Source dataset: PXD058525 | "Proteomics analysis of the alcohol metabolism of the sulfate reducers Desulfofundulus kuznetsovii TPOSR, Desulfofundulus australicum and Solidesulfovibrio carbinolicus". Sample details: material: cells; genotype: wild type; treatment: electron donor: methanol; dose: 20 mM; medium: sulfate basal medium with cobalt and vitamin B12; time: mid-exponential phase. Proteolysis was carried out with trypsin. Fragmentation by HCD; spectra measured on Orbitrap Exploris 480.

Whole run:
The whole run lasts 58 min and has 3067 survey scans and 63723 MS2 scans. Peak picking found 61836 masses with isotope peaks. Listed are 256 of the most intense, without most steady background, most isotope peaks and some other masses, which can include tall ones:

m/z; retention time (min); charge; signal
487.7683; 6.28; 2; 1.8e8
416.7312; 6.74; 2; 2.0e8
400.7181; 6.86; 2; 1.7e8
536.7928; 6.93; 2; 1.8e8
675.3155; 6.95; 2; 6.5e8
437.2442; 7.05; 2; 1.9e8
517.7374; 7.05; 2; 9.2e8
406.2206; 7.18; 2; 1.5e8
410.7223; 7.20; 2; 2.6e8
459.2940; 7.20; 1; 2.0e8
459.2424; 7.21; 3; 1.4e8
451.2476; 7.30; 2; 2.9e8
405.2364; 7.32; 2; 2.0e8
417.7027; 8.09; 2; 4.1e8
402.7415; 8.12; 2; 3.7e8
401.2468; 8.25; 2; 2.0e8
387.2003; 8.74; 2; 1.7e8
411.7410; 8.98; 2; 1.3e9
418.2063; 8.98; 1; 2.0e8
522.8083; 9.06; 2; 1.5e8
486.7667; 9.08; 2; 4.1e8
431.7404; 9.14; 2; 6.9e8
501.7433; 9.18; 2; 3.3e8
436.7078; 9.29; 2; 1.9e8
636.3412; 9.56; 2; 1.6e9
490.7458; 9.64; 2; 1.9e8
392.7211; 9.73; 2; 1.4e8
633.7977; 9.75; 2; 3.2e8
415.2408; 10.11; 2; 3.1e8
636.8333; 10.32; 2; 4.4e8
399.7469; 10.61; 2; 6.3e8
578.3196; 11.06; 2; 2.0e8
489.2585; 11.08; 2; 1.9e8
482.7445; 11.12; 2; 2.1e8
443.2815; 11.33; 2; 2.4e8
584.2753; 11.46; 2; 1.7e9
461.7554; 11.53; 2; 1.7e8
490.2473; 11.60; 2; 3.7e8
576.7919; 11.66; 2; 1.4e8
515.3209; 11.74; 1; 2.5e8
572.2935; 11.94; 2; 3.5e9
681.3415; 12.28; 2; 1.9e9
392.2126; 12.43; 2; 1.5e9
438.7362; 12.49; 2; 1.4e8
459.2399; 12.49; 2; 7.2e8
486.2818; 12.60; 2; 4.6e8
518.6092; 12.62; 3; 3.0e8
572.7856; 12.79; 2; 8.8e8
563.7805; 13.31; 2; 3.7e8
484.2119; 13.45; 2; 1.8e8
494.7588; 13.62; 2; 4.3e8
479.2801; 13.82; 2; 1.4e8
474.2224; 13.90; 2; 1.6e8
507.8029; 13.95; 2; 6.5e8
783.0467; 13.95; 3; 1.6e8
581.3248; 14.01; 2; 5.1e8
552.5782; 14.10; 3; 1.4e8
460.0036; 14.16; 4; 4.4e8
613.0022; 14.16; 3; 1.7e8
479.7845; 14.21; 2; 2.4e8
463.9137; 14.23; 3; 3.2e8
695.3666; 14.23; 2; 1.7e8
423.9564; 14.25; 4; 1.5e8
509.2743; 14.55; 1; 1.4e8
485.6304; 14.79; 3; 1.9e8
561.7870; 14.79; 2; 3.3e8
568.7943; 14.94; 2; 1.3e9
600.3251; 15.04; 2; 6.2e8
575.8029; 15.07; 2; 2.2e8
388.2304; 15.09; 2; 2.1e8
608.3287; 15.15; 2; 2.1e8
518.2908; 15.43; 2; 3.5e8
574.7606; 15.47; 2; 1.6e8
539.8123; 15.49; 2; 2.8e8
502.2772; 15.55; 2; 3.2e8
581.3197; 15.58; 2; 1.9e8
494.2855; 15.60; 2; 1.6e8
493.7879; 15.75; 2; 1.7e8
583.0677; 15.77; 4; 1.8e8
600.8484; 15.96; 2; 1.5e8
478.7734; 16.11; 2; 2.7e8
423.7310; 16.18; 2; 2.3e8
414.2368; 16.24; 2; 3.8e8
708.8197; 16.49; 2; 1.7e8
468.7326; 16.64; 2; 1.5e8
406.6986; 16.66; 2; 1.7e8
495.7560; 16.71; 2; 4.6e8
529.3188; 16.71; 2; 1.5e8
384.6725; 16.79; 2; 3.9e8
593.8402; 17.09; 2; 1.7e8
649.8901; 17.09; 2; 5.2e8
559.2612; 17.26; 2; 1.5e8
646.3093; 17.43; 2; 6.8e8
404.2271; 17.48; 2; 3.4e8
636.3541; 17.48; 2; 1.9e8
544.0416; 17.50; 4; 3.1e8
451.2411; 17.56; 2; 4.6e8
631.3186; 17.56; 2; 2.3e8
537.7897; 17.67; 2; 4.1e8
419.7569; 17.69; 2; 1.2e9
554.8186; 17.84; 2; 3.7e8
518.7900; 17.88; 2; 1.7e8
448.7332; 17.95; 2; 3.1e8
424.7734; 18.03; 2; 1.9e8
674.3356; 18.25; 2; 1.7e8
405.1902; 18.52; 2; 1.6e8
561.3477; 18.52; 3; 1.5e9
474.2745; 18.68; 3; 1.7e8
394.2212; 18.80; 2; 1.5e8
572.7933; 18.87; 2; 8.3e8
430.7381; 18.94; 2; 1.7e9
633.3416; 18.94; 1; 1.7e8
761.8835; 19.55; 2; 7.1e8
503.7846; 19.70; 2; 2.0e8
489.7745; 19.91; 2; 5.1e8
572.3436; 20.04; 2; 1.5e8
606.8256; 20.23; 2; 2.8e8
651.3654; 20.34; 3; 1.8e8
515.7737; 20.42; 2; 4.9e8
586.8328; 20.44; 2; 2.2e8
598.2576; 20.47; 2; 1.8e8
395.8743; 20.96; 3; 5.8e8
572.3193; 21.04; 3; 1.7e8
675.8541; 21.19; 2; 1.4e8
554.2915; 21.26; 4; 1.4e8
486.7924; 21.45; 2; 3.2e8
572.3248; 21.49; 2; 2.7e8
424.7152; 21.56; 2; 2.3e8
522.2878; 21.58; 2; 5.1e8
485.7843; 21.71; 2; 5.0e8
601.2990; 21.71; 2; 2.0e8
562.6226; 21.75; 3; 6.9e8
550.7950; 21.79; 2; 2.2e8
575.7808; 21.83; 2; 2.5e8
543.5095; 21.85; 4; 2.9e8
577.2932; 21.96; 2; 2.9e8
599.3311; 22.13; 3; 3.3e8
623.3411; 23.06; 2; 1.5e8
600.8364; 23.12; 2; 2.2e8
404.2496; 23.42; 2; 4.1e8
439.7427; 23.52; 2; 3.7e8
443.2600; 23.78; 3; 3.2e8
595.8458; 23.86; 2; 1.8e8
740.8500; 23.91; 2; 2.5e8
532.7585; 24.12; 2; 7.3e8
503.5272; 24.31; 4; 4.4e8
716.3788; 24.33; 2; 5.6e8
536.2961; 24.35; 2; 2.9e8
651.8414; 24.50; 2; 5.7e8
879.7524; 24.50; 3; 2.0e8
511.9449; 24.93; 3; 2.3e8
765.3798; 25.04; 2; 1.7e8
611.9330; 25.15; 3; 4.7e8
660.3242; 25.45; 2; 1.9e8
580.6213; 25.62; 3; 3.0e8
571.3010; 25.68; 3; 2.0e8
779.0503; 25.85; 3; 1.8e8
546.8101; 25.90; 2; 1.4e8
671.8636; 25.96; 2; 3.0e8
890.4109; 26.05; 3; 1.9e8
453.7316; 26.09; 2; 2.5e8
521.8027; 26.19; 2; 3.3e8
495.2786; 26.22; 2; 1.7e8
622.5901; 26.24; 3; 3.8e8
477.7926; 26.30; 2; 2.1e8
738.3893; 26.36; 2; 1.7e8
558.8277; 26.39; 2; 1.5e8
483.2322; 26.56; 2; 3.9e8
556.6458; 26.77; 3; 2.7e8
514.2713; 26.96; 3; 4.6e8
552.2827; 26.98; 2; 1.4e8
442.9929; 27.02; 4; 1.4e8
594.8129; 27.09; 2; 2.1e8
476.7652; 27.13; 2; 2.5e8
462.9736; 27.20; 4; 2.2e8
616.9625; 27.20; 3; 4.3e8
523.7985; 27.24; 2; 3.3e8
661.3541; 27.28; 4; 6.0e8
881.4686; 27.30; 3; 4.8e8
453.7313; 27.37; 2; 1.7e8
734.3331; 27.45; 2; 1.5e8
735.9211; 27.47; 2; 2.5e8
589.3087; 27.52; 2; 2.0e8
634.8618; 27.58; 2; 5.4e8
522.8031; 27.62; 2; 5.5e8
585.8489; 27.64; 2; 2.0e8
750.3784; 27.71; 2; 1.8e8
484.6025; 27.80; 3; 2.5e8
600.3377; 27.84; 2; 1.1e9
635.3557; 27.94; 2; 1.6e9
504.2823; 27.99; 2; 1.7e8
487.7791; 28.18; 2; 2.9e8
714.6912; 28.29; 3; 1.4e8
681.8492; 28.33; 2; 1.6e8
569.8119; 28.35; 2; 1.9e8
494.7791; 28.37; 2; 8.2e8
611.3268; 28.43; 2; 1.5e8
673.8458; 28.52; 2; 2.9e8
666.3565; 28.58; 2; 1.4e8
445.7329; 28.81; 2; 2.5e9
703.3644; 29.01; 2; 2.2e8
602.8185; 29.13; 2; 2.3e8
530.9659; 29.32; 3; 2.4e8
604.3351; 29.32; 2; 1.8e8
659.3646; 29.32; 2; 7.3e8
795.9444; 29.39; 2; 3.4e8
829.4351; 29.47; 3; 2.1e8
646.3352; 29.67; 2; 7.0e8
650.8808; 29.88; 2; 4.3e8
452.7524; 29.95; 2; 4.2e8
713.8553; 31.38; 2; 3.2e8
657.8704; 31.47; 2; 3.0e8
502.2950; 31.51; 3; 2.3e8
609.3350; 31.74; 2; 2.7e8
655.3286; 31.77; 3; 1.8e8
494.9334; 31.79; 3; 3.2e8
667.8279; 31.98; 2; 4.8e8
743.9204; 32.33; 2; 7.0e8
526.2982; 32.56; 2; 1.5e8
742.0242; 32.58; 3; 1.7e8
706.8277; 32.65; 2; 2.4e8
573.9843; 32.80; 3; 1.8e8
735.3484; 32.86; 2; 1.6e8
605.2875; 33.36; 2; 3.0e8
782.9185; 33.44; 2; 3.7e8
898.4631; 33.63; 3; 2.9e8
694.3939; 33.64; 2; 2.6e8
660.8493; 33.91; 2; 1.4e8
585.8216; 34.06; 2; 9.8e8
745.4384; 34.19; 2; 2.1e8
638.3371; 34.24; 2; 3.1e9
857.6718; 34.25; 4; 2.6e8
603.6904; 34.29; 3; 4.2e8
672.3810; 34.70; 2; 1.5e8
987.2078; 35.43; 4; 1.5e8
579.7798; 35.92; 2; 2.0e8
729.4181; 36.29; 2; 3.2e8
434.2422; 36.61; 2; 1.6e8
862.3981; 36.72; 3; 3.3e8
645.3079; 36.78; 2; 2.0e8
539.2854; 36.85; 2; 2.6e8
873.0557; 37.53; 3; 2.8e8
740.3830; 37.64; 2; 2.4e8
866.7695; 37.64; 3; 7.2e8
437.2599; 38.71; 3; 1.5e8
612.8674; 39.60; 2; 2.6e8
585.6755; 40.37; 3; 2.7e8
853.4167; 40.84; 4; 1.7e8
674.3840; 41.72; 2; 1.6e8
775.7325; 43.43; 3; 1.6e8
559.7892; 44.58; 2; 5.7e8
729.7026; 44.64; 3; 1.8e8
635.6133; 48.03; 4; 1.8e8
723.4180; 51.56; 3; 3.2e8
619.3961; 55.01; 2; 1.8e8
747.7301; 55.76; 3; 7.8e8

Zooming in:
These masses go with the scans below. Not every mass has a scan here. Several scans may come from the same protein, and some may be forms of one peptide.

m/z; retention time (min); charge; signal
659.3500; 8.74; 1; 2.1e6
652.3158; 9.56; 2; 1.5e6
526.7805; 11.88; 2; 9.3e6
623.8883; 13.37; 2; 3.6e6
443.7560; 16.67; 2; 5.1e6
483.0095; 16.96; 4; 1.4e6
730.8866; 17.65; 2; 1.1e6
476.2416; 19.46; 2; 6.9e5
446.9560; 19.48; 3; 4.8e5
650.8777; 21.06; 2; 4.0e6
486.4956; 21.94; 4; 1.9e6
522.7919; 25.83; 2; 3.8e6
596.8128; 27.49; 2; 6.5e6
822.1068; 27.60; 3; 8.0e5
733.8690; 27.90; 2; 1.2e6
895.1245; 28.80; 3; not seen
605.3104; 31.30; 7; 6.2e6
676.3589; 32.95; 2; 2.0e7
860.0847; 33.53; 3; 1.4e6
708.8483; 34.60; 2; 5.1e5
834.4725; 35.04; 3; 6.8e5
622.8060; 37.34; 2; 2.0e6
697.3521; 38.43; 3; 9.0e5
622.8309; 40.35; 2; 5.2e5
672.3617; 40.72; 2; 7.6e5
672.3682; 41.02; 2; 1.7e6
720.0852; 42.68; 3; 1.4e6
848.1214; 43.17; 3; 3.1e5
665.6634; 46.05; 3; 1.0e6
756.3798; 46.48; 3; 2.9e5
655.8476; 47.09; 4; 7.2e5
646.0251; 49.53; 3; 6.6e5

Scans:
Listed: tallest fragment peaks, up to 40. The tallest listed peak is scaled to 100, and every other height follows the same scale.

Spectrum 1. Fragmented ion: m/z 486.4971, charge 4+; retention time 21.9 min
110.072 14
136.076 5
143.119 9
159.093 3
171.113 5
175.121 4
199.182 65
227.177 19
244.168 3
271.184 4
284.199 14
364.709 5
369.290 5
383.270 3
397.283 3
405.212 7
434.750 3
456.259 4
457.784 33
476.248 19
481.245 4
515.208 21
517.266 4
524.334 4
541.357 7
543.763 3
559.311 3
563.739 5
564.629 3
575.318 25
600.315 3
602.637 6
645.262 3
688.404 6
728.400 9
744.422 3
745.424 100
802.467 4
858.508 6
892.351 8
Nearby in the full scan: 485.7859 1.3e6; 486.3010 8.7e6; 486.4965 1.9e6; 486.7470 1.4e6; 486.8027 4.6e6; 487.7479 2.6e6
Fragment assignments:
175.121,y1
541.357,y4
271.184,y4^2
457.784,y7^2
602.637,y15^3
515.208,b9^2
563.739,b10^2
645.262,b11^2
524.334,y4-17
110.072,imm(H)
136.076,imm(Y)
Best hit: HDGRFDGEDPYLPLRR
Confidence: good, 90%
Other candidates: nothing close
Protein: Methyltransferase type 11 (C3Y92_16485, A0A4V0YR67, Solidesulfovibrio carbinolicus)
Likely interfering peptide: LIGLVAGNSK (2+), giving b2 227.177, b3 284.199, b4 397.283, y4 405.212, y5 476.248, y6 575.318, y7 688.404, y8 745.424, y9 858.508

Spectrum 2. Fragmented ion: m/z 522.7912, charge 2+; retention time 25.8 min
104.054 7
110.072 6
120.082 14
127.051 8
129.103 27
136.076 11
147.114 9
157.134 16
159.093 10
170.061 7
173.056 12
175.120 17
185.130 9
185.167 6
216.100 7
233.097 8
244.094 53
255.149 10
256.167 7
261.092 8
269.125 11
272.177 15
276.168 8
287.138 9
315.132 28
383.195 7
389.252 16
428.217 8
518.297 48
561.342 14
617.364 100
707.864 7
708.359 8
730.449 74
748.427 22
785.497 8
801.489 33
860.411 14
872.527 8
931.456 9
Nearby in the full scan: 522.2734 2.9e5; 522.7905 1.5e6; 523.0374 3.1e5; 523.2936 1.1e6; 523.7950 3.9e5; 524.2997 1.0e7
Fragment assignments:
175.120,y1
276.168,y2
389.252,y3
518.297,y4
617.364,y5
730.449,y6
801.489,y7
872.527,y8
173.056,b2
244.094,b3
315.132,b4
428.217,b5
216.100,a3
287.138,a4
157.134,int. AL-28
185.130,int. AL
256.167,int. AAL
Best hit: GDAALVELTR
Confidence: firm, 99%
Other candidates: nothing close
Protein: Histidinol dehydrogenase (hisD, A0A4P6HKZ9, Solidesulfovibrio carbinolicus)

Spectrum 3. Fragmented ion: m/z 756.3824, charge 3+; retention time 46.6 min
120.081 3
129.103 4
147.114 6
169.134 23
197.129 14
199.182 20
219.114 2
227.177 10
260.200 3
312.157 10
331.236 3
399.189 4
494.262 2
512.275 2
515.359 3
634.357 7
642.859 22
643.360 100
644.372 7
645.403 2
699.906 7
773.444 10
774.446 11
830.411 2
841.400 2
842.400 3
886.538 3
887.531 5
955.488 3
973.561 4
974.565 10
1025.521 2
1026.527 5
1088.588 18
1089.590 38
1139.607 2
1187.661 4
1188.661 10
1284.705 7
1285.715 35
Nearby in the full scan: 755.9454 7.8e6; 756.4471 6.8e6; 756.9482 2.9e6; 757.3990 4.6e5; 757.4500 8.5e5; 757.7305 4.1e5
Fragment assignments:
830.411,y15^2
955.488,y17^2
120.081,imm(F)
Best hit: EVELHEDDPAGAFLLVLDER
Confidence: tentative, 40%
Other candidates: QNANLQTAIAEAEQHGEMALK [speculative, 20%]; none of these [tentative, 40%]
Protein: Methyltransferase type 11 (C3Y92_16485, A0A4V0YR67, Solidesulfovibrio carbinolicus), if the peptide is right
Likely interfering peptide: ILPVDSIEEALALK (2+), giving y1 147.114, b2 227.177, y3 331.236, y5 515.359, y7 773.444, y9 973.561, y10 1088.588, y12 1284.705

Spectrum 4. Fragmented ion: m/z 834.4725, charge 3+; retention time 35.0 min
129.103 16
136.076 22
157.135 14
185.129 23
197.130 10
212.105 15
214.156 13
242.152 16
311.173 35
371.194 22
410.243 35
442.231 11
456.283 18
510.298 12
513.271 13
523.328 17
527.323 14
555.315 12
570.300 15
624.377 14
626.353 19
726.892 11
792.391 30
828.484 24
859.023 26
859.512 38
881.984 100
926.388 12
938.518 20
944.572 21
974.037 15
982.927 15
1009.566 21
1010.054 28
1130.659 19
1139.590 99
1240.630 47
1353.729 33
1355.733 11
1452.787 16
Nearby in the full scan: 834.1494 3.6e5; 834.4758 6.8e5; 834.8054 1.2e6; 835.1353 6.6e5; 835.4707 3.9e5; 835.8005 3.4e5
Fragment assignments:
792.391,y8
1139.590,y11
570.300,y11^2
1240.630,y12
1353.729,y13
1452.787,y14
726.892,y14^2
881.984,y17^2
938.518,y18^2
974.037,y19^2
1009.566,y20^2
185.129,b2
371.194,b4
555.315,b6
626.353,b7
1130.659,b12-18
157.135,a2
527.323,a6
212.105,int. PN
242.152,int. GLA
311.173,int. PNV
410.243,int. PNVV
523.328,int. PNVVI
624.377,int. PNVVIT
Best hit: LAEGLAALPNVVITPHIGSATTEAR
Confidence: good, 90%
Other candidates: nothing close
Protein: D-glycerate dehydrogenase (C3Y92_17190, A0A4P6HNP9, Solidesulfovibrio carbinolicus)

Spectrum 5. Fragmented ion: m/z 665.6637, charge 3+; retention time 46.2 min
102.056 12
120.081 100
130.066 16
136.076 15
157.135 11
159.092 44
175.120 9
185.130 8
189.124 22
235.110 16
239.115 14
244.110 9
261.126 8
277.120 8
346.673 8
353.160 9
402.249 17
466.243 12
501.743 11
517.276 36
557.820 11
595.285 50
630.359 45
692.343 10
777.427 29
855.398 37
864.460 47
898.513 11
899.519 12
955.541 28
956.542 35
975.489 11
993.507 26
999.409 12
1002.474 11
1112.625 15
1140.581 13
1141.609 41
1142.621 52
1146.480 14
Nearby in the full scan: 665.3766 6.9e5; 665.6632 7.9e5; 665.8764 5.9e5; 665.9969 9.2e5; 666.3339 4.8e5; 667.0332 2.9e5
Fragment assignments:
175.120,y1
402.249,y3
239.115,b2
353.160,b3
466.243,b4
595.285,b5
692.343,b6
346.673,b6^2
855.398,b7
1002.474,b8
501.743,b8^2
975.489,y8-17
102.056,imm(E)
120.081,imm(F)
136.076,imm(Y)
Best hit: THNLEPYFESFINNLR at M+1
Confidence: fair, 80%
Other candidates: none of these [speculative, 20%]
Protein: Keratin, type II cytoskeletal 1 (KRT1, P04264, Homo sapiens) (or a close relative), a common contaminant, if the peptide is right

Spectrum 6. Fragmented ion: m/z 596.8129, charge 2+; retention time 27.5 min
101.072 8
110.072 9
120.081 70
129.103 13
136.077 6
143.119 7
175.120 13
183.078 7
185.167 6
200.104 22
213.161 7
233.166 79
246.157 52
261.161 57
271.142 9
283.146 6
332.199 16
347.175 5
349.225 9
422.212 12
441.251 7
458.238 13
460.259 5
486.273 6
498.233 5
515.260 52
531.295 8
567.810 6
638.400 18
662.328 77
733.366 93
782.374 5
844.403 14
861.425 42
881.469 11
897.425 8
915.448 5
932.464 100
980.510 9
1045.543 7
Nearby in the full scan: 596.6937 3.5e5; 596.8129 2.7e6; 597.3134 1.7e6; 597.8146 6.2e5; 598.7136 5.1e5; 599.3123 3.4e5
Fragment assignments:
175.120,y1
246.157,y2
458.238,y4
515.260,y5
662.328,y6
733.366,y7
861.425,y8
932.464,y9
1045.543,y10
261.161,b2
332.199,b3
460.259,b4
531.295,b5
498.233,y5-17
844.403,y8-17
422.212,y8-18^2
233.166,a2
200.104,int. AQ
271.142,int. AQA
347.175,int. QAF
101.072,imm(Q)
120.081,imm(F)
Best hit: FLAQAFGPDAR
Confidence: firm, 99%
Other candidates: nothing close
Protein: Aminoglycoside phosphotransferase (C3Y92_07840, A0A4P6HJU8, Solidesulfovibrio carbinolicus)

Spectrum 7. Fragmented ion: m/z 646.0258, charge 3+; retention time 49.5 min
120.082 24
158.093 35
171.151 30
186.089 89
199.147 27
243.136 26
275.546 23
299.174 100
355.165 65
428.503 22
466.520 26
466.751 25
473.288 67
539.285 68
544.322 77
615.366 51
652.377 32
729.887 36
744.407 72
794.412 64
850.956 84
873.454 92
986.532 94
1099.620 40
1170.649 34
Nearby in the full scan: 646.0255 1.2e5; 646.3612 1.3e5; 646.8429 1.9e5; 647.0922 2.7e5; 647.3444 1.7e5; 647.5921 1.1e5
Fragment assignments:
473.288,y4
544.322,y5
615.366,y6
744.407,y7
873.454,y8
986.532,y9
1099.620,y10
1170.649,y11
186.089,b2
299.174,b3
158.093,a2
243.136,int. IE
355.165,int. PAAD
539.285,int. PAADLA
Best hit: NAIPAADLAIIEEAAANIR
Confidence: firm, 99%
Other candidates: nothing close
Protein: Histidinol dehydrogenase (hisD, A0A4P6HKZ9, Solidesulfovibrio carbinolicus)

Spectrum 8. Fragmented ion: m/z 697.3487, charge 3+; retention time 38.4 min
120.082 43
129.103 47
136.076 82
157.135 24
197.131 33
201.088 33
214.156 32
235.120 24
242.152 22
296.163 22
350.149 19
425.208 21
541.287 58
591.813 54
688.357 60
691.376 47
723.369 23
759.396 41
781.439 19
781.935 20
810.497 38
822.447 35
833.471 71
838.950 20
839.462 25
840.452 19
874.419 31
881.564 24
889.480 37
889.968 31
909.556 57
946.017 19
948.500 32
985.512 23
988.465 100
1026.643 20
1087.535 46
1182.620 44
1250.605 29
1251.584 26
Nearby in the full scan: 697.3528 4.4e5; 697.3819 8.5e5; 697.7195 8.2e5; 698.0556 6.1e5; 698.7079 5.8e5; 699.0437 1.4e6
Fragment assignments:
541.287,y5
688.357,y6
759.396,y7
874.419,y8
988.465,y9
1087.535,y10
1250.605,y11
242.152,b2
840.452,b8
296.163,b3-17
425.208,b4-17
723.369,b7-18
822.447,b8-18
985.512,b9-18
214.156,a2
201.088,int. AE
120.082,imm(F)
136.076,imm(Y)
Best hit: QLAELADVYVNDAFGTAHR
Confidence: good, 90%
Other candidates: nothing close
Protein: Phosphoglycerate kinase (pgk, A0A1M6C497, Desulfofundulus thermosubterraneus)
Likely interfering peptide: RGVDVLGIVPHDPIMFAVR (3+), giving y7 833.471, b9 909.556, y8 948.500, y10 1182.620

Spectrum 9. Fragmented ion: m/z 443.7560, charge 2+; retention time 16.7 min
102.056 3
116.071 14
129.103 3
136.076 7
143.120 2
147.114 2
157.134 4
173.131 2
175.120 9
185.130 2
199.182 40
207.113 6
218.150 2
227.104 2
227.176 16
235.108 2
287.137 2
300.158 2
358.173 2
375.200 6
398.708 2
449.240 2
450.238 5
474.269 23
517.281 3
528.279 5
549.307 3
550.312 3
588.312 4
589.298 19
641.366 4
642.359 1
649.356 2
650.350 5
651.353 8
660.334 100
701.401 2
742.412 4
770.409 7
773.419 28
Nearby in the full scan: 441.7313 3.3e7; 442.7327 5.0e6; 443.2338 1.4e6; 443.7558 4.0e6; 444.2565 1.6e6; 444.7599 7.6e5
Fragment assignments:
175.120,y1
375.200,y3
474.269,y4
589.298,y5
660.334,y6
773.419,y7
227.176,b2
287.137,y2-17
358.173,y3-17
199.182,a2
157.134,int. LA-28
185.130,int. LA
300.158,int. LAD
102.056,imm(E)
Best hit: ILADVAER
Confidence: firm, 99%
Other candidates: nothing close
Protein: Histidinol dehydrogenase (hisD, A0A4P6HKZ9, Solidesulfovibrio carbinolicus)

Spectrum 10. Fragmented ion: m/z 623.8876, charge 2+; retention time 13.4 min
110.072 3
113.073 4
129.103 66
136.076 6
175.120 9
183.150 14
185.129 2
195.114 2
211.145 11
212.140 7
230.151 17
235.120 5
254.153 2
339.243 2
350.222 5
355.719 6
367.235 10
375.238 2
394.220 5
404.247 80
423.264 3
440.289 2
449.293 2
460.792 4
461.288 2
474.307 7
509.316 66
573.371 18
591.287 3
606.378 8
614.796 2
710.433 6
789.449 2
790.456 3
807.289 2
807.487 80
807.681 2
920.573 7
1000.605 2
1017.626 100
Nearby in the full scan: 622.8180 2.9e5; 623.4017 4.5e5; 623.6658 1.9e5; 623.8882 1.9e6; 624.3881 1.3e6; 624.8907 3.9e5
Fragment assignments:
175.120,y1
375.238,y3
474.307,y4
573.371,y5
710.433,y6
355.719,y6^2
807.487,y7
404.247,y7^2
920.573,y8
460.792,y8^2
1017.626,y9
509.316,y9^2
230.151,b2
440.289,b4
790.456,y7-17
1000.605,y9-17
212.140,b2-18
423.264,b4-17
183.150,int. PL-28
211.145,int. PL
235.120,int. PH
339.243,int. KPL
110.072,imm(H)
Best hit: TKPLPHVVVTR
Confidence: firm, 99%
Other candidates: nothing close
Protein: D-glycerate dehydrogenase (C3Y92_17190, A0A4P6HNP9, Solidesulfovibrio carbinolicus)

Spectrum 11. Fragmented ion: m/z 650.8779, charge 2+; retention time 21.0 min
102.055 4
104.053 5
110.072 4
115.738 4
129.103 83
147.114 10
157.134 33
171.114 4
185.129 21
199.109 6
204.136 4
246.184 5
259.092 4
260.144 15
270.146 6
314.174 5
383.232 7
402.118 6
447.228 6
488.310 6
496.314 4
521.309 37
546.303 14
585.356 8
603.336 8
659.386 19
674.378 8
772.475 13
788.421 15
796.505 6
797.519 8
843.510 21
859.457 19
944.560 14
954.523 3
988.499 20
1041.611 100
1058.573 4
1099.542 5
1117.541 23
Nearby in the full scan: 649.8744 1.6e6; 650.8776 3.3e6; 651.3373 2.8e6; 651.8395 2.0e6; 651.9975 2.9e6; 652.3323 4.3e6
Fragment assignments:
546.303,y5
659.386,y6
772.475,y7
843.510,y8
944.560,y9
1041.611,y10
521.309,y10^2
585.356,y11^2
260.144,b2
157.134,int. AL-28
171.114,int. PT-28
185.129,int. AL
199.109,int. PT
270.146,int. PTA
383.232,int. PTAL
496.314,int. PTALL
104.053,imm(M)
Best hit: MKPTALLVNTGR
Confidence: firm, 99%
Other candidates: nothing close
Protein: D-glycerate dehydrogenase (C3Y92_17190, A0A4P6HNP9, Solidesulfovibrio carbinolicus)

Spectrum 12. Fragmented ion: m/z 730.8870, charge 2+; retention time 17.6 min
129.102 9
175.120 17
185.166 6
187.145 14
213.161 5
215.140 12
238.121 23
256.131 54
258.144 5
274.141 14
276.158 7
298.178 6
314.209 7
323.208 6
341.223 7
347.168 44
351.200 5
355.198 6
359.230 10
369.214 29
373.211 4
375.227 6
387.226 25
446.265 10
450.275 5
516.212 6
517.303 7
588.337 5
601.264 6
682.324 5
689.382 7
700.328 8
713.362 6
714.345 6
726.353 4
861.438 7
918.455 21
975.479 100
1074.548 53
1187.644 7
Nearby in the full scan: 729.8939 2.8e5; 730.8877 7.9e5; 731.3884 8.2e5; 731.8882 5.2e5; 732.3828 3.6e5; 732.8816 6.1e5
Fragment assignments:
276.158,y2
375.227,y3
446.265,y4
517.303,y5
588.337,y6
689.382,y7
861.438,y9
918.455,y10
975.479,y11
1074.548,y12
1187.644,y13
274.141,b3
387.226,b4
129.102,y1-18
258.144,y2-18
256.131,b3-18
369.214,b4-18
359.230,a4
185.166,int. IV-28
187.145,int. TI-28
213.161,int. IV
215.140,int. TI
314.209,int. TIV
Best hit: ATTIVGGGDTAAAVEK
Confidence: firm, 99%
Other candidates: nothing close
Protein: Phosphoglycerate kinase (pgk, A0A1M6C497, Desulfofundulus thermosubterraneus)

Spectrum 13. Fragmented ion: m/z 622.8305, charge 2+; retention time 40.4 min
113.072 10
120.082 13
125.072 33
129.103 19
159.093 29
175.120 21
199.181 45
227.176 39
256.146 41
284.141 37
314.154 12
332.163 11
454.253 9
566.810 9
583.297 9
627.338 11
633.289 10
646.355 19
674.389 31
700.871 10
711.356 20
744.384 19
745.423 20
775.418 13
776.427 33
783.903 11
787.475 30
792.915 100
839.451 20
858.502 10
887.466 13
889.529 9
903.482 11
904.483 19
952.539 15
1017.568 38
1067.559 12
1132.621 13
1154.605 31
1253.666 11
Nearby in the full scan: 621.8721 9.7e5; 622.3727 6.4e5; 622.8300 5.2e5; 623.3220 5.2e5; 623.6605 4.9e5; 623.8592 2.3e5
Fragment assignments:
175.120,y1
674.389,y6
787.475,y7
Best hit: DADGVIGLLTDR
Confidence: good, 90%
Other candidates: nothing close
Protein: D-glycerate dehydrogenase (C3Y92_17190, A0A4P6HNP9, Solidesulfovibrio carbinolicus)

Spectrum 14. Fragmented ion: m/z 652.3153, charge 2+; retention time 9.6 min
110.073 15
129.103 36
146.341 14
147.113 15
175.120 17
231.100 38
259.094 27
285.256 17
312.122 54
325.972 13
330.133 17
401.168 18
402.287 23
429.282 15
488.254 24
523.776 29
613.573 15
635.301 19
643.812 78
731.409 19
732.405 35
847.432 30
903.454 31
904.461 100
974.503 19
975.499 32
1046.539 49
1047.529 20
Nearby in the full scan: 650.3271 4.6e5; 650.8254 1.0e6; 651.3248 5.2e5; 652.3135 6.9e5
Fragment assignments:
175.120,y1
402.287,y3
731.409,y6
903.454,y8
974.503,y9
259.094,b2
330.133,b3
401.168,b4
312.122,b3-18
231.100,a2
643.812,prec-17^2
Best hit: EEAAGDAEEKVR
Confidence: firm, 99%
Other candidates: nothing close
Protein: Histidinol dehydrogenase (hisD, A0A4P6HKZ9, Solidesulfovibrio carbinolicus)

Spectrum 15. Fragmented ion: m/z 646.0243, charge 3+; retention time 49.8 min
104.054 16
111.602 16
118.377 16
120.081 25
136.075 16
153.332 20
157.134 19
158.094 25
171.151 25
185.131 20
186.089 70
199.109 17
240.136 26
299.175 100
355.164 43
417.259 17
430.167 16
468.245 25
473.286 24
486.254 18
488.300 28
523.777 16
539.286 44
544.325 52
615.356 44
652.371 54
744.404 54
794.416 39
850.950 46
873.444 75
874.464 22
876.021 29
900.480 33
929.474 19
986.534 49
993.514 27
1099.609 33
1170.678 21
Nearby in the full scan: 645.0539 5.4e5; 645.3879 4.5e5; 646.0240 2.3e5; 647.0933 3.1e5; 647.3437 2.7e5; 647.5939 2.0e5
Same precursor as scan 7 and at about the same time. Shared peaks include scan 7's b3, y4, y5, y6, y7, y8, y9 and y10.
Fragment assignments:
473.286,y4
544.325,y5
615.356,y6
744.404,y7
873.444,y8
986.534,y9
1099.609,y10
186.089,b2
299.175,b3
158.094,a2
157.134,int. AI-28
185.131,int. AI
240.136,int. PAA
355.164,int. PAAD
468.245,int. PAADL
539.286,int. PAADLA
Best hit: NAIPAADLAIIEEAAANIR
Confidence: firm, 99%
Other candidates: nothing close
Protein: Histidinol dehydrogenase (hisD, A0A4P6HKZ9, Solidesulfovibrio carbinolicus)

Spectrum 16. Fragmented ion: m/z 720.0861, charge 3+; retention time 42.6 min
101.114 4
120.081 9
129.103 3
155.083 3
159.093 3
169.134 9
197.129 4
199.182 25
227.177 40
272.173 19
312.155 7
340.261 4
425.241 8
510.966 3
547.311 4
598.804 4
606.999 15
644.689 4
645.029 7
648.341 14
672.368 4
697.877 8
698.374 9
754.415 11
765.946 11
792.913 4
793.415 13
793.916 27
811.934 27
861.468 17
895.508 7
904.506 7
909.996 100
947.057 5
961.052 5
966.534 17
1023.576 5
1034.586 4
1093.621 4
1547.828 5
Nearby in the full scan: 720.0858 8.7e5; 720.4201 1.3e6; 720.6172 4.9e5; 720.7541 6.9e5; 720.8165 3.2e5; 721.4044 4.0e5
Fragment assignments:
272.173,y2
598.804,y11^2
648.341,y12^2
697.877,y13^2
754.415,y14^2
811.934,y15^2
861.468,y16^2
909.996,y17^2
606.999,y17^3
966.534,y18^2
644.689,y18^3
227.177,b2
340.261,b3
199.182,a2
169.134,int. PV-28
197.129,int. PV
312.155,int. PVD
425.241,int. LPVD
645.029,y18^3 M+1
698.374,y13^2 M+1
Best hit: LLLPVDLVVAEAARPEAEPR
Confidence: good, 90%
Other candidates: nothing close
Protein: Phosphoglycerate kinase (pgk, A0A1M6C497, Desulfofundulus thermosubterraneus)

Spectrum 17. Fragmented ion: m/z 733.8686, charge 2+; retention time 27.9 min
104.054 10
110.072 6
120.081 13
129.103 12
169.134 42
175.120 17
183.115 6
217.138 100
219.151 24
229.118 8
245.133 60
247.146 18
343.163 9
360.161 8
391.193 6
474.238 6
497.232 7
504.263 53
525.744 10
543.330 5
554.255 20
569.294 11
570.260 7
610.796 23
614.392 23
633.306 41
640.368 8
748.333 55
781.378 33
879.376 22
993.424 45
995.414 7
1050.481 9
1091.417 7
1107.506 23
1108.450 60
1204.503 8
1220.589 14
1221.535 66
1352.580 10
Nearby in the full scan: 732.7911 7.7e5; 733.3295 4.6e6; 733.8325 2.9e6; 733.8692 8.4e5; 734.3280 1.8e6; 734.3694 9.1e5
Fragment assignments:
175.120,y1
569.294,y4
781.378,y6
391.193,y6^2
497.232,y8^2
1050.481,y9
525.744,y9^2
1107.506,y10
554.255,y10^2
1220.589,y11
610.796,y11^2
247.146,b2
879.376,y7-17
219.151,a2
110.072,imm(H)
120.081,imm(F)
Best hit: FVLGGPDPDHAWR
Confidence: firm, 99%
Other candidates: nothing close
Protein: Methyltransferase type 11 (C3Y92_16485, A0A4V0YR67, Solidesulfovibrio carbinolicus)
Likely interfering peptide: IMLDNMDEPTMR (2+), giving b2 245.133, y4 504.263, y5 633.306, y6 748.333, y8 993.424, y9 1108.450, y10 1221.535, y11 1352.580

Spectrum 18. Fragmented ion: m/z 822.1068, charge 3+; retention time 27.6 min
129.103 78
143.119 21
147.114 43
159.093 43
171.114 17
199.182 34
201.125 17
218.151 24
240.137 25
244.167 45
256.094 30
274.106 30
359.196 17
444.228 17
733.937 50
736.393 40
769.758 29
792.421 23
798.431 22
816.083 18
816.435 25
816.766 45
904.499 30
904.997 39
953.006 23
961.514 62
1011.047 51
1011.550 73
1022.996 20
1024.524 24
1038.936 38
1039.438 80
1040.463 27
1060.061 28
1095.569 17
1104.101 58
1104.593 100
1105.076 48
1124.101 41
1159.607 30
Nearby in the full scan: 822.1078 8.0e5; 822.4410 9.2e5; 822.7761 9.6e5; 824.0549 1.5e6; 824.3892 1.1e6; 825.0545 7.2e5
Fragment assignments:
147.114,y1
218.151,y2
733.937,y13^2
904.499,y16^2
961.514,y17^2
1011.047,y18^2
1104.101,y19^2
798.431,y21^3
444.228,b4
1024.524,b18^2
1060.061,b19^2
1124.101,b20^2
1159.607,b21^2
129.103,y1-18
201.125,y2-17
953.006,y17-17^2
1095.569,y19-17^2
240.137,b3-18
736.393,b7-18
816.435,prec-17^3
143.119,int. LG-28
171.114,int. LG
159.093,imm(W)
816.766,prec-17^3 M+1
904.997,y16^2 M+1
1011.550,y18^2 M+1
Best hit: ASVWVNPEDRPLGRDELLAQAK
Confidence: good, 90%
Other candidates: nothing close
Protein: D-glycerate dehydrogenase (C3Y92_17190, A0A4P6HNP9, Solidesulfovibrio carbinolicus)

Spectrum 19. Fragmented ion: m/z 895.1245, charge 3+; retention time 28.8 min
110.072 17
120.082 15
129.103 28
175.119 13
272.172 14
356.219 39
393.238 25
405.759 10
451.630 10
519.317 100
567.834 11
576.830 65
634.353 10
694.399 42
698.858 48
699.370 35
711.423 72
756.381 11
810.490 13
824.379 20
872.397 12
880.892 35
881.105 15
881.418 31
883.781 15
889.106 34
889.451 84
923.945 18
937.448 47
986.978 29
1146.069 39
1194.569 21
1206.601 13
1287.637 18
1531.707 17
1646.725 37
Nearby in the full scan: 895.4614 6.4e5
Fragment assignments:
175.119,y1
272.172,y2
711.423,y6
356.219,y6^2
810.490,y7
405.759,y7^2
519.317,y9^2
576.830,y10^2
634.353,y11^2
698.858,y12^2
756.381,y13^2
1146.069,y20^2
393.238,b3
1287.637,b11
1531.707,b13
1646.725,b14
880.892,b15^2
937.448,b16^2
986.978,b17^2
1206.601,b21^2
694.399,y6-17
567.834,y10-18^2
889.106,prec-18^3
889.451,prec-17^3
110.072,imm(H)
120.082,imm(F)
Best hit: HVRPMALGYFDEDDNLVPVSRPR
Confidence: firm, 99%
Other candidates: nothing close
Protein: Aminoglycoside phosphotransferase (C3Y92_07840, A0A4P6HJU8, Solidesulfovibrio carbinolicus)

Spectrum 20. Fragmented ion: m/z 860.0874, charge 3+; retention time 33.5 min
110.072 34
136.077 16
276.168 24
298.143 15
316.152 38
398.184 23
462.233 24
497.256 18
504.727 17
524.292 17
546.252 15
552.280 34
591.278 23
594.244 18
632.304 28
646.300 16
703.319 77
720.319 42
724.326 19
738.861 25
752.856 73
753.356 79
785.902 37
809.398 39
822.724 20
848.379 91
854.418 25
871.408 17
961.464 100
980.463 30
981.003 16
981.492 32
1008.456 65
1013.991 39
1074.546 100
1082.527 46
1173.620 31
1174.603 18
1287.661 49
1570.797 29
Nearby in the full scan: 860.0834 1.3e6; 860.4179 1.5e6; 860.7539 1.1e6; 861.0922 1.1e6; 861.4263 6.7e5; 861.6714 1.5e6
Fragment assignments:
276.168,y2
462.233,y4
591.278,y5
720.319,y6
848.379,y7
961.464,y8
1074.546,y9
1173.620,y10
1287.661,y11
1570.797,y13
785.902,y13^2
1013.991,y17^2
1082.527,y18^2
316.152,b3
552.280,b5
724.326,b7
1008.456,b9
646.300,b11^2
703.319,b12^2
752.856,b13^2
809.398,b14^2
298.143,b3-18
980.463,a9
398.184,int. PWN
497.256,int. PWNV
110.072,imm(H)
753.356,b13^2 M+1
Best hit: LSDVHGDFHPWNVLIQEEGETR
Confidence: firm, 99%
Other candidates: nothing close
Protein: Aminoglycoside phosphotransferase (C3Y92_07840, A0A4P6HJU8, Solidesulfovibrio carbinolicus)

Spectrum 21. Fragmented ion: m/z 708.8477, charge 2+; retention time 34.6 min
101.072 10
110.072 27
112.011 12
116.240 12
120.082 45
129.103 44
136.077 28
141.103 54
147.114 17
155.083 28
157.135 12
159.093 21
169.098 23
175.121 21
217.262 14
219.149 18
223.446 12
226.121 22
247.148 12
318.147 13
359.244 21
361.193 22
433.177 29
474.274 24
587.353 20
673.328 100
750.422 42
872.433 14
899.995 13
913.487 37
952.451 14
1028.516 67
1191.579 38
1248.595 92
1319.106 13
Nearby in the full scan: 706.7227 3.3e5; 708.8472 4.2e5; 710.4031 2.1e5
Fragment assignments:
175.121,y1
359.244,y3
474.274,y4
587.353,y5
750.422,y6
913.487,y7
1028.516,y8
1191.579,y9
1248.595,y10
673.328,y11^2
169.098,b2
226.121,b3
141.103,a2
155.083,int. PG
318.147,int. PGY
433.177,int. PGYD
136.077,imm(Y)
Best hit: APGYDYYLDLAR
Confidence: firm, 99%
Other candidates: nothing close
Protein: Aminoglycoside phosphotransferase (C3Y92_07840, A0A4P6HJU8, Solidesulfovibrio carbinolicus)

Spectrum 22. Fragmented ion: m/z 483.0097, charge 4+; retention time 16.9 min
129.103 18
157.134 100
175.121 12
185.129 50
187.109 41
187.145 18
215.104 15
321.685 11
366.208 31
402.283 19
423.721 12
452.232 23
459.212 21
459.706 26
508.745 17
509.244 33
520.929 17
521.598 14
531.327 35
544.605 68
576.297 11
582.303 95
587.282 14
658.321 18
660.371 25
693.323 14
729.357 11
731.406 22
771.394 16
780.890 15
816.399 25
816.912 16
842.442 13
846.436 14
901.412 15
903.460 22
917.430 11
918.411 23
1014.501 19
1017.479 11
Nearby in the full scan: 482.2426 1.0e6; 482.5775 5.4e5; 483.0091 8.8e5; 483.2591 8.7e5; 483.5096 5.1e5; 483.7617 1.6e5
Against scan 14, the neutral mass is about 625.39 Da heavier. The peaks in common include scan 14's y1, y3, y6 and y8.
Fragment assignments:
175.121,y1
402.283,y3
531.327,y4
660.371,y5
731.406,y6
366.208,y6^2
846.436,y7
423.721,y7^2
903.460,y8
452.232,y8^2
780.890,y14^2
520.929,y14^3
816.399,y15^2
544.605,y15^3
582.303,y16^3
185.129,b2
321.685,y5-18^2
157.134,a2
Best hit: ALLATREEAAGDAEEKVR
Confidence: firm, 99%
Other candidates: nothing close
Protein: Histidinol dehydrogenase (hisD, A0A4P6HKZ9, Solidesulfovibrio carbinolicus)

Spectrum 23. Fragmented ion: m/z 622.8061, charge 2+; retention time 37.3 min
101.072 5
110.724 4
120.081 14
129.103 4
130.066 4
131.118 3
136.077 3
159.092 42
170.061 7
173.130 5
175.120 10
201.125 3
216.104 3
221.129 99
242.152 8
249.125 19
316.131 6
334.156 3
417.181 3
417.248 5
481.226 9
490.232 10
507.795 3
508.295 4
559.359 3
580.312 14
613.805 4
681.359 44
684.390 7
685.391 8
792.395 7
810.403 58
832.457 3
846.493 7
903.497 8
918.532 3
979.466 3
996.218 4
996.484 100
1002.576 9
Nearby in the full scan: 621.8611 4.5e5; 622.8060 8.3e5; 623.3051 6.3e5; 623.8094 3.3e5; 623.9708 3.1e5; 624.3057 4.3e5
Fragment assignments:
175.120,y1
417.248,y3
580.312,y4
681.359,y5
810.403,y6
996.484,y7
249.125,b2
792.395,y6-18
979.466,y7-17
490.232,y7-17^2
221.129,a2
613.805,prec-18^2
316.131,int. WE
334.156,int. FW
417.181,int. WET
120.081,imm(F)
136.077,imm(Y)
159.092,imm(W)
Best hit: TFWETYLER
Confidence: firm, 99%
Other candidates: nothing close
Protein: Aminoglycoside phosphotransferase (C3Y92_07840, A0A4P6HJU8, Solidesulfovibrio carbinolicus)

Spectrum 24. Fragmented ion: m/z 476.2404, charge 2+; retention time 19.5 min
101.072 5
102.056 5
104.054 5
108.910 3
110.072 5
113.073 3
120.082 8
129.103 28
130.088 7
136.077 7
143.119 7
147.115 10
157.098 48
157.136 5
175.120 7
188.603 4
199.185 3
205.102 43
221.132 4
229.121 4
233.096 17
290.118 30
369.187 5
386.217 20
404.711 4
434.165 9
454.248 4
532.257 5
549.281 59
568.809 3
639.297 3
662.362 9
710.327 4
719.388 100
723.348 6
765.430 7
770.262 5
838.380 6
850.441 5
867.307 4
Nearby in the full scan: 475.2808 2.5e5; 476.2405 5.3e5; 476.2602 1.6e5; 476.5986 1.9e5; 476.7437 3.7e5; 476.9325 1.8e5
Fragment assignments:
175.120,y1
386.217,y4
549.281,y5
662.362,y6
719.388,y7
233.096,b2
290.118,b3
369.187,y4-17
532.257,y5-17
205.102,a2
104.054,imm(M)
136.077,imm(Y)
Best hit: TMGIYGPGR
Confidence: firm, 99%
Other candidates: nothing close
Protein: D-glycerate dehydrogenase (C3Y92_17190, A0A4P6HNP9, Solidesulfovibrio carbinolicus)

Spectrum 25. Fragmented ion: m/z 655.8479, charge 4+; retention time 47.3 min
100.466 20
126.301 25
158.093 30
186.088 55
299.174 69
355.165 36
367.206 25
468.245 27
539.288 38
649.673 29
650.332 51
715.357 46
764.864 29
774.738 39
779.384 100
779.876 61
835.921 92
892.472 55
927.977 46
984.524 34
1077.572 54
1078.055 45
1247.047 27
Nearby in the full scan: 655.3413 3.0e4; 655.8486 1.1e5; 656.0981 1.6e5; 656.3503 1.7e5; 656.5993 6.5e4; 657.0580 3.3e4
Fragment assignments:
650.332,y11^2
779.384,y13^2
835.921,y14^2
892.472,y15^2
927.977,y16^2
984.524,y17^2
1077.572,y19^2
774.738,y21^3
186.088,b2
299.174,b3
158.093,a2
355.165,int. PAAD
468.245,int. PAADL
539.288,int. PAADLA
Best hit: NAIPAADLAIIEEAAANIRDFHER
Confidence: good, 90%
Other candidates: nothing close
Protein: Histidinol dehydrogenase (hisD, A0A4P6HKZ9, Solidesulfovibrio carbinolicus)

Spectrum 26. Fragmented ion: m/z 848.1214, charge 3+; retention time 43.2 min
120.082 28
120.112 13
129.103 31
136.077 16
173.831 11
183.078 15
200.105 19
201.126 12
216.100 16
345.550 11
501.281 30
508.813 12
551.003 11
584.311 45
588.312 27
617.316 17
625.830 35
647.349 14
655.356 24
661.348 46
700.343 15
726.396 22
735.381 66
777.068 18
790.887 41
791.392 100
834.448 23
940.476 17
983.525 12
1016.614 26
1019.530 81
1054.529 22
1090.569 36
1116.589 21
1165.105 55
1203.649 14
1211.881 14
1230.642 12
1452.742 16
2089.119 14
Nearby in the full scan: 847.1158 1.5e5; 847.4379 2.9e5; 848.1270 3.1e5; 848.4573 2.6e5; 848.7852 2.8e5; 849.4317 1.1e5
Fragment assignments:
501.281,y5
588.312,y6
735.381,y7
834.448,y8
1019.530,y10
1090.569,y11
1203.649,y12
655.356,b7
726.396,b8
1054.529,b11
584.311,b12^2
625.830,b13-18^2
661.348,b14-18^2
200.105,int. AAG
120.082,imm(F)
Best hit: RAEAAGVAVDNLTALAGQVFSPAGTR
Confidence: good, 90%
Other candidates: nothing close
Protein: Methyltransferase type 11 (C3Y92_16485, A0A4V0YR67, Solidesulfovibrio carbinolicus)

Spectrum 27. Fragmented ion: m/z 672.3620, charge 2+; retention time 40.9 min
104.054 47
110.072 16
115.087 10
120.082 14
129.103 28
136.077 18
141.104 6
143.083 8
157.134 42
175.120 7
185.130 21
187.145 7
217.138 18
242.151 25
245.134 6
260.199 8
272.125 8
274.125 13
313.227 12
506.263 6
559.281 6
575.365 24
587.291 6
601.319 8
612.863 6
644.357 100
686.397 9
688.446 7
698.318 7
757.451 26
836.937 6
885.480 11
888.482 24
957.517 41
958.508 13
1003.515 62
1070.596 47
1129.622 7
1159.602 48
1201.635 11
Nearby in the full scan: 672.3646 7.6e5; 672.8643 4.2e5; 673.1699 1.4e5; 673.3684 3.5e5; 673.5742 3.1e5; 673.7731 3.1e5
Fragment assignments:
175.120,y1
644.357,y6
757.451,y7
888.482,y8
1003.515,y9
1159.602,y11
185.130,b2
242.151,b3
587.291,b6
157.134,a2
217.138,int. ML-28
245.134,int. ML
272.125,int. GVD
104.054,imm(M)
Best hit: AIGVDMLPAMLGR
Confidence: good, 90%
Other candidates: nothing close
Protein: Methyltransferase type 11 (C3Y92_16485, A0A4V0YR67, Solidesulfovibrio carbinolicus)

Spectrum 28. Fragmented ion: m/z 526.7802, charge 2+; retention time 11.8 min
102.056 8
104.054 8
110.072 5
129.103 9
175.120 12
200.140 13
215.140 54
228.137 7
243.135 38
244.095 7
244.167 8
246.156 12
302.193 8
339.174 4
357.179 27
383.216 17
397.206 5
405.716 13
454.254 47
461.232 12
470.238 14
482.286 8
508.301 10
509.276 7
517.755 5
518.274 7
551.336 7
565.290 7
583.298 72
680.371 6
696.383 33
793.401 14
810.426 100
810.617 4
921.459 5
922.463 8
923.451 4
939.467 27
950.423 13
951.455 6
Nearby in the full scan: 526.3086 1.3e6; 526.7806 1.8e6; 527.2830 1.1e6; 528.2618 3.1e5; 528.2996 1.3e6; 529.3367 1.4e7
Fragment assignments:
175.120,y1
246.156,y2
383.216,y3
454.254,y4
583.298,y5
696.383,y6
810.426,y7
405.716,y7^2
939.467,y8
470.238,y8^2
243.135,b2
357.179,b3
565.290,y5-18
793.401,y7-17
397.206,y7-17^2
921.459,y8-18
461.232,y8-18^2
215.140,a2
200.140,int. NL-28
228.137,int. NL
244.095,int. EN
102.056,imm(E)
110.072,imm(H)
Best hit: LENLEAHAR
Confidence: firm, 99%
Other candidates: nothing close
Protein: Histidinol dehydrogenase (hisD, A0A4P6HKZ9, Solidesulfovibrio carbinolicus)

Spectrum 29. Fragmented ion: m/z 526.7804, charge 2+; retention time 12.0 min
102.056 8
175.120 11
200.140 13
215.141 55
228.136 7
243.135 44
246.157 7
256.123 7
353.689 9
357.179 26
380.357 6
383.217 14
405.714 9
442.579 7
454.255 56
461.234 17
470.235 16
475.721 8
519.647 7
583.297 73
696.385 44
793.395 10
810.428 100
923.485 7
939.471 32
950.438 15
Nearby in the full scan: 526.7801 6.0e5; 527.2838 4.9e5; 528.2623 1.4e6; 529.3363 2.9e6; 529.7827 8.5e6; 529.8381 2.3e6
Same precursor as scan 28 and at about the same time. The peaks in common include that scan's y3, y4, y5, y6, y7, y7^2, y8 and y8^2.
Fragment assignments:
175.120,y1
246.157,y2
383.217,y3
454.255,y4
583.297,y5
696.385,y6
810.428,y7
405.714,y7^2
939.471,y8
470.235,y8^2
243.135,b2
357.179,b3
793.395,y7-17
461.234,y8-18^2
215.141,a2
200.140,int. NL-28
228.136,int. NL
102.056,imm(E)
Best hit: LENLEAHAR
Confidence: firm, 99%
Other candidates: nothing close
Protein: Histidinol dehydrogenase (hisD, A0A4P6HKZ9, Solidesulfovibrio carbinolicus)

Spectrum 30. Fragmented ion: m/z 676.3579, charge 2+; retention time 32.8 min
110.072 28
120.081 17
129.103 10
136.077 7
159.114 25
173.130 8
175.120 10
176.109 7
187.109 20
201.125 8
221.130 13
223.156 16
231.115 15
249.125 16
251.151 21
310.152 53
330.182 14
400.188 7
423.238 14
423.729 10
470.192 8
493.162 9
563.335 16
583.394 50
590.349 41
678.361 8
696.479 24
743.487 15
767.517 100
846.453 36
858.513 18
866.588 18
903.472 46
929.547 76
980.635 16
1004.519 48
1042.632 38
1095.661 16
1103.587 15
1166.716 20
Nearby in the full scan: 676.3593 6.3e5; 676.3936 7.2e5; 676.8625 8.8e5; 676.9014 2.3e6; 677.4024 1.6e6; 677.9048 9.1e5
Fragment assignments:
175.120,y1
563.335,y5
678.361,y6
846.453,y8
423.729,y8^2
903.472,y9
1004.519,y10
1103.587,y11
249.125,b2
231.115,b2-18
330.182,b3-18
221.130,a2
120.081,imm(F)
Best hit: FTVTGPADFGALR
Confidence: firm, 99%
Other candidates: nothing close
Protein: Histidinol dehydrogenase (hisD, A0A4P6HKZ9, Solidesulfovibrio carbinolicus)
Likely interfering peptide: SVADNVALPLVVR (2+), giving b2 187.109, y5 583.394, y6 696.479, y7 767.517, y8 866.588, y9 980.635, y10 1095.661

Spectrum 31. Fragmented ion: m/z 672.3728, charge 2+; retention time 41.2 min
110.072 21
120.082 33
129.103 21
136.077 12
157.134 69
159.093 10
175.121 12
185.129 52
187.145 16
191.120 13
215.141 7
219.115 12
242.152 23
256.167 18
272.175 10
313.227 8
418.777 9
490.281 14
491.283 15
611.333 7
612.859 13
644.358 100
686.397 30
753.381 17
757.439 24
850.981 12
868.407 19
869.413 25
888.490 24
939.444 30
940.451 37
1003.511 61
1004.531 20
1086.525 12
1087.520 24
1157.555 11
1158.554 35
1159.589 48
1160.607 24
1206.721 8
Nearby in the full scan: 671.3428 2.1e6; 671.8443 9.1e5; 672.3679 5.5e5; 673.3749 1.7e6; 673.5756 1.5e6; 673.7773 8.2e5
Same precursor as scan 27 and at about the same time. The peaks in common include that scan's b2, b3, y1, y6, y7, y8, y9 and y11.
Fragment assignments:
175.121,y1
644.358,y6
757.439,y7
888.490,y8
1003.511,y9
1159.589,y11
185.129,b2
242.152,b3
157.134,a2
Best hit: AIGVDMLPAMLGR
Confidence: good, 90%
Other candidates: nothing close
Protein: Methyltransferase type 11 (C3Y92_16485, A0A4V0YR67, Solidesulfovibrio carbinolicus)

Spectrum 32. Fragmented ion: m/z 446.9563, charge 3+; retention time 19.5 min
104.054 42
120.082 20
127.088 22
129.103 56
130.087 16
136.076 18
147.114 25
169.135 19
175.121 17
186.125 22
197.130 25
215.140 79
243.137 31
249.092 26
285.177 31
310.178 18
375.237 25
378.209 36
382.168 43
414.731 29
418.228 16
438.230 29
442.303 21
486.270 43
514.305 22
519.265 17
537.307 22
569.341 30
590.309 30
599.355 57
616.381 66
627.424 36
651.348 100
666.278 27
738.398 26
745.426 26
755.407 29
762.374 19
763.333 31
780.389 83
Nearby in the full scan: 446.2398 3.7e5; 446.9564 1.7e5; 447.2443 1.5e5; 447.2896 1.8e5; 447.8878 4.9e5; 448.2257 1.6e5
Fragment assignments:
147.114,y1
442.303,y4
627.424,y6
486.270,b4
599.355,b5
129.103,y1-18
130.087,y1-17
127.088,b2-17^2
Best hit: RLSELLGKPVVK
Confidence: good, 90%
Other candidates: nothing close
Protein: Phosphoglycerate kinase (pgk, A0A1M6C497, Desulfofundulus thermosubterraneus)

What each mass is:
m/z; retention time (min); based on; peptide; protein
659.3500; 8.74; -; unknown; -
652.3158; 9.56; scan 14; EEAAGDAEEKVR; hisD
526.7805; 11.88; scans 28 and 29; LENLEAHAR; hisD
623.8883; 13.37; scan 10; TKPLPHVVVTR; D-glycerate dehydrogenase (A0A4P6HNP9)
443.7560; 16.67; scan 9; ILADVAER; hisD
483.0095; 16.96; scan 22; ALLATREEAAGDAEEKVR; hisD
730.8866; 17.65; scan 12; ATTIVGGGDTAAAVEK; pgk
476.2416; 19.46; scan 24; TMGIYGPGR; D-glycerate dehydrogenase (A0A4P6HNP9)
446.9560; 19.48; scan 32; RLSELLGKPVVK; pgk
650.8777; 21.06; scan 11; MKPTALLVNTGR; D-glycerate dehydrogenase (A0A4P6HNP9)
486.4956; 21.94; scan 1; HDGRFDGEDPYLPLRR; Methyltransferase type 11 (A0A4V0YR67)
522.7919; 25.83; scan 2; GDAALVELTR; hisD
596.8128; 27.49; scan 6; FLAQAFGPDAR; Aminoglycoside phosphotransferase (A0A4P6HJU8)
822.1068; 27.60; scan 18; ASVWVNPEDRPLGRDELLAQAK; D-glycerate dehydrogenase (A0A4P6HNP9)
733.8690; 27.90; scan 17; FVLGGPDPDHAWR; Methyltransferase type 11 (A0A4V0YR67)
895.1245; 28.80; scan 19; HVRPMALGYFDEDDNLVPVSRPR; Aminoglycoside phosphotransferase (A0A4P6HJU8)
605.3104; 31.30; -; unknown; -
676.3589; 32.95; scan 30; FTVTGPADFGALR; hisD
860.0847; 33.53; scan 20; LSDVHGDFHPWNVLIQEEGETR; Aminoglycoside phosphotransferase (A0A4P6HJU8)
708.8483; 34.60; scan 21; APGYDYYLDLAR; Aminoglycoside phosphotransferase (A0A4P6HJU8)
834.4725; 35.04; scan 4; LAEGLAALPNVVITPHIGSATTEAR; D-glycerate dehydrogenase (A0A4P6HNP9)
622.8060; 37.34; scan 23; TFWETYLER; Aminoglycoside phosphotransferase (A0A4P6HJU8)
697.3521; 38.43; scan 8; QLAELADVYVNDAFGTAHR; pgk
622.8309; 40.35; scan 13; DADGVIGLLTDR; D-glycerate dehydrogenase (A0A4P6HNP9)
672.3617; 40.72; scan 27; AIGVDMLPAMLGR; Methyltransferase type 11 (A0A4V0YR67)
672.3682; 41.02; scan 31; AIGVDMLPAMLGR; Methyltransferase type 11 (A0A4V0YR67)
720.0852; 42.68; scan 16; LLLPVDLVVAEAARPEAEPR; pgk
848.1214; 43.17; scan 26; RAEAAGVAVDNLTALAGQVFSPAGTR; Methyltransferase type 11 (A0A4V0YR67)
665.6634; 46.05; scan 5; THNLEPYFESFINNLR at M+1 (uncertain); KRT1 of Homo sapiens (or a close relative), a contaminant, if the peptide is right
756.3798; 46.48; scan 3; EVELHEDDPAGAFLLVLDER (only a guess); Methyltransferase type 11 (A0A4V0YR67), if the peptide is right
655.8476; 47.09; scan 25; NAIPAADLAIIEEAAANIRDFHER; hisD
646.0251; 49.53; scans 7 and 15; NAIPAADLAIIEEAAANIR; hisD

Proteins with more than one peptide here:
- Scans 1, 17, 26, 27 and 31: 4 peptides of Methyltransferase type 11 (C3Y92_16485, A0A4V0YR67, Solidesulfovibrio carbinolicus). These scans cover residues 280-305, 372-400 and 540-552 of its 794 residues. Scan 3 may belong here too.
- Scans 2, 7, 9, 14, 15, 22, 25, 28, 29 and 30: 8 peptides of Histidinol dehydrogenase (hisD, A0A4P6HKZ9, Solidesulfovibrio carbinolicus). These scans cover residues 6-36, 38-55, 79-102 and 419-427 of its 434 residues.
- Scans 4, 10, 11, 13, 18 and 24: 6 peptides of D-glycerate dehydrogenase (C3Y92_17190, A0A4P6HNP9, Solidesulfovibrio carbinolicus). These scans cover residues 2-12, 26-59, 151-159, 230-241 and 273-297 of its 329 residues.
- Scans 6, 19, 20, 21 and 23: 5 peptides of Aminoglycoside phosphotransferase (C3Y92_07840, A0A4P6HJU8, Solidesulfovibrio carbinolicus). These scans cover residues 21-31, 102-124, 133-144, 233-254 and 301-309 of its 370 residues.
- Scans 8, 12, 16 and 32: 4 peptides of Phosphoglycerate kinase (pgk, A0A1M6C497, Desulfofundulus thermosubterraneus). These scans cover residues 79-90, 133-151, 260-279 and 343-358 of its 395 residues.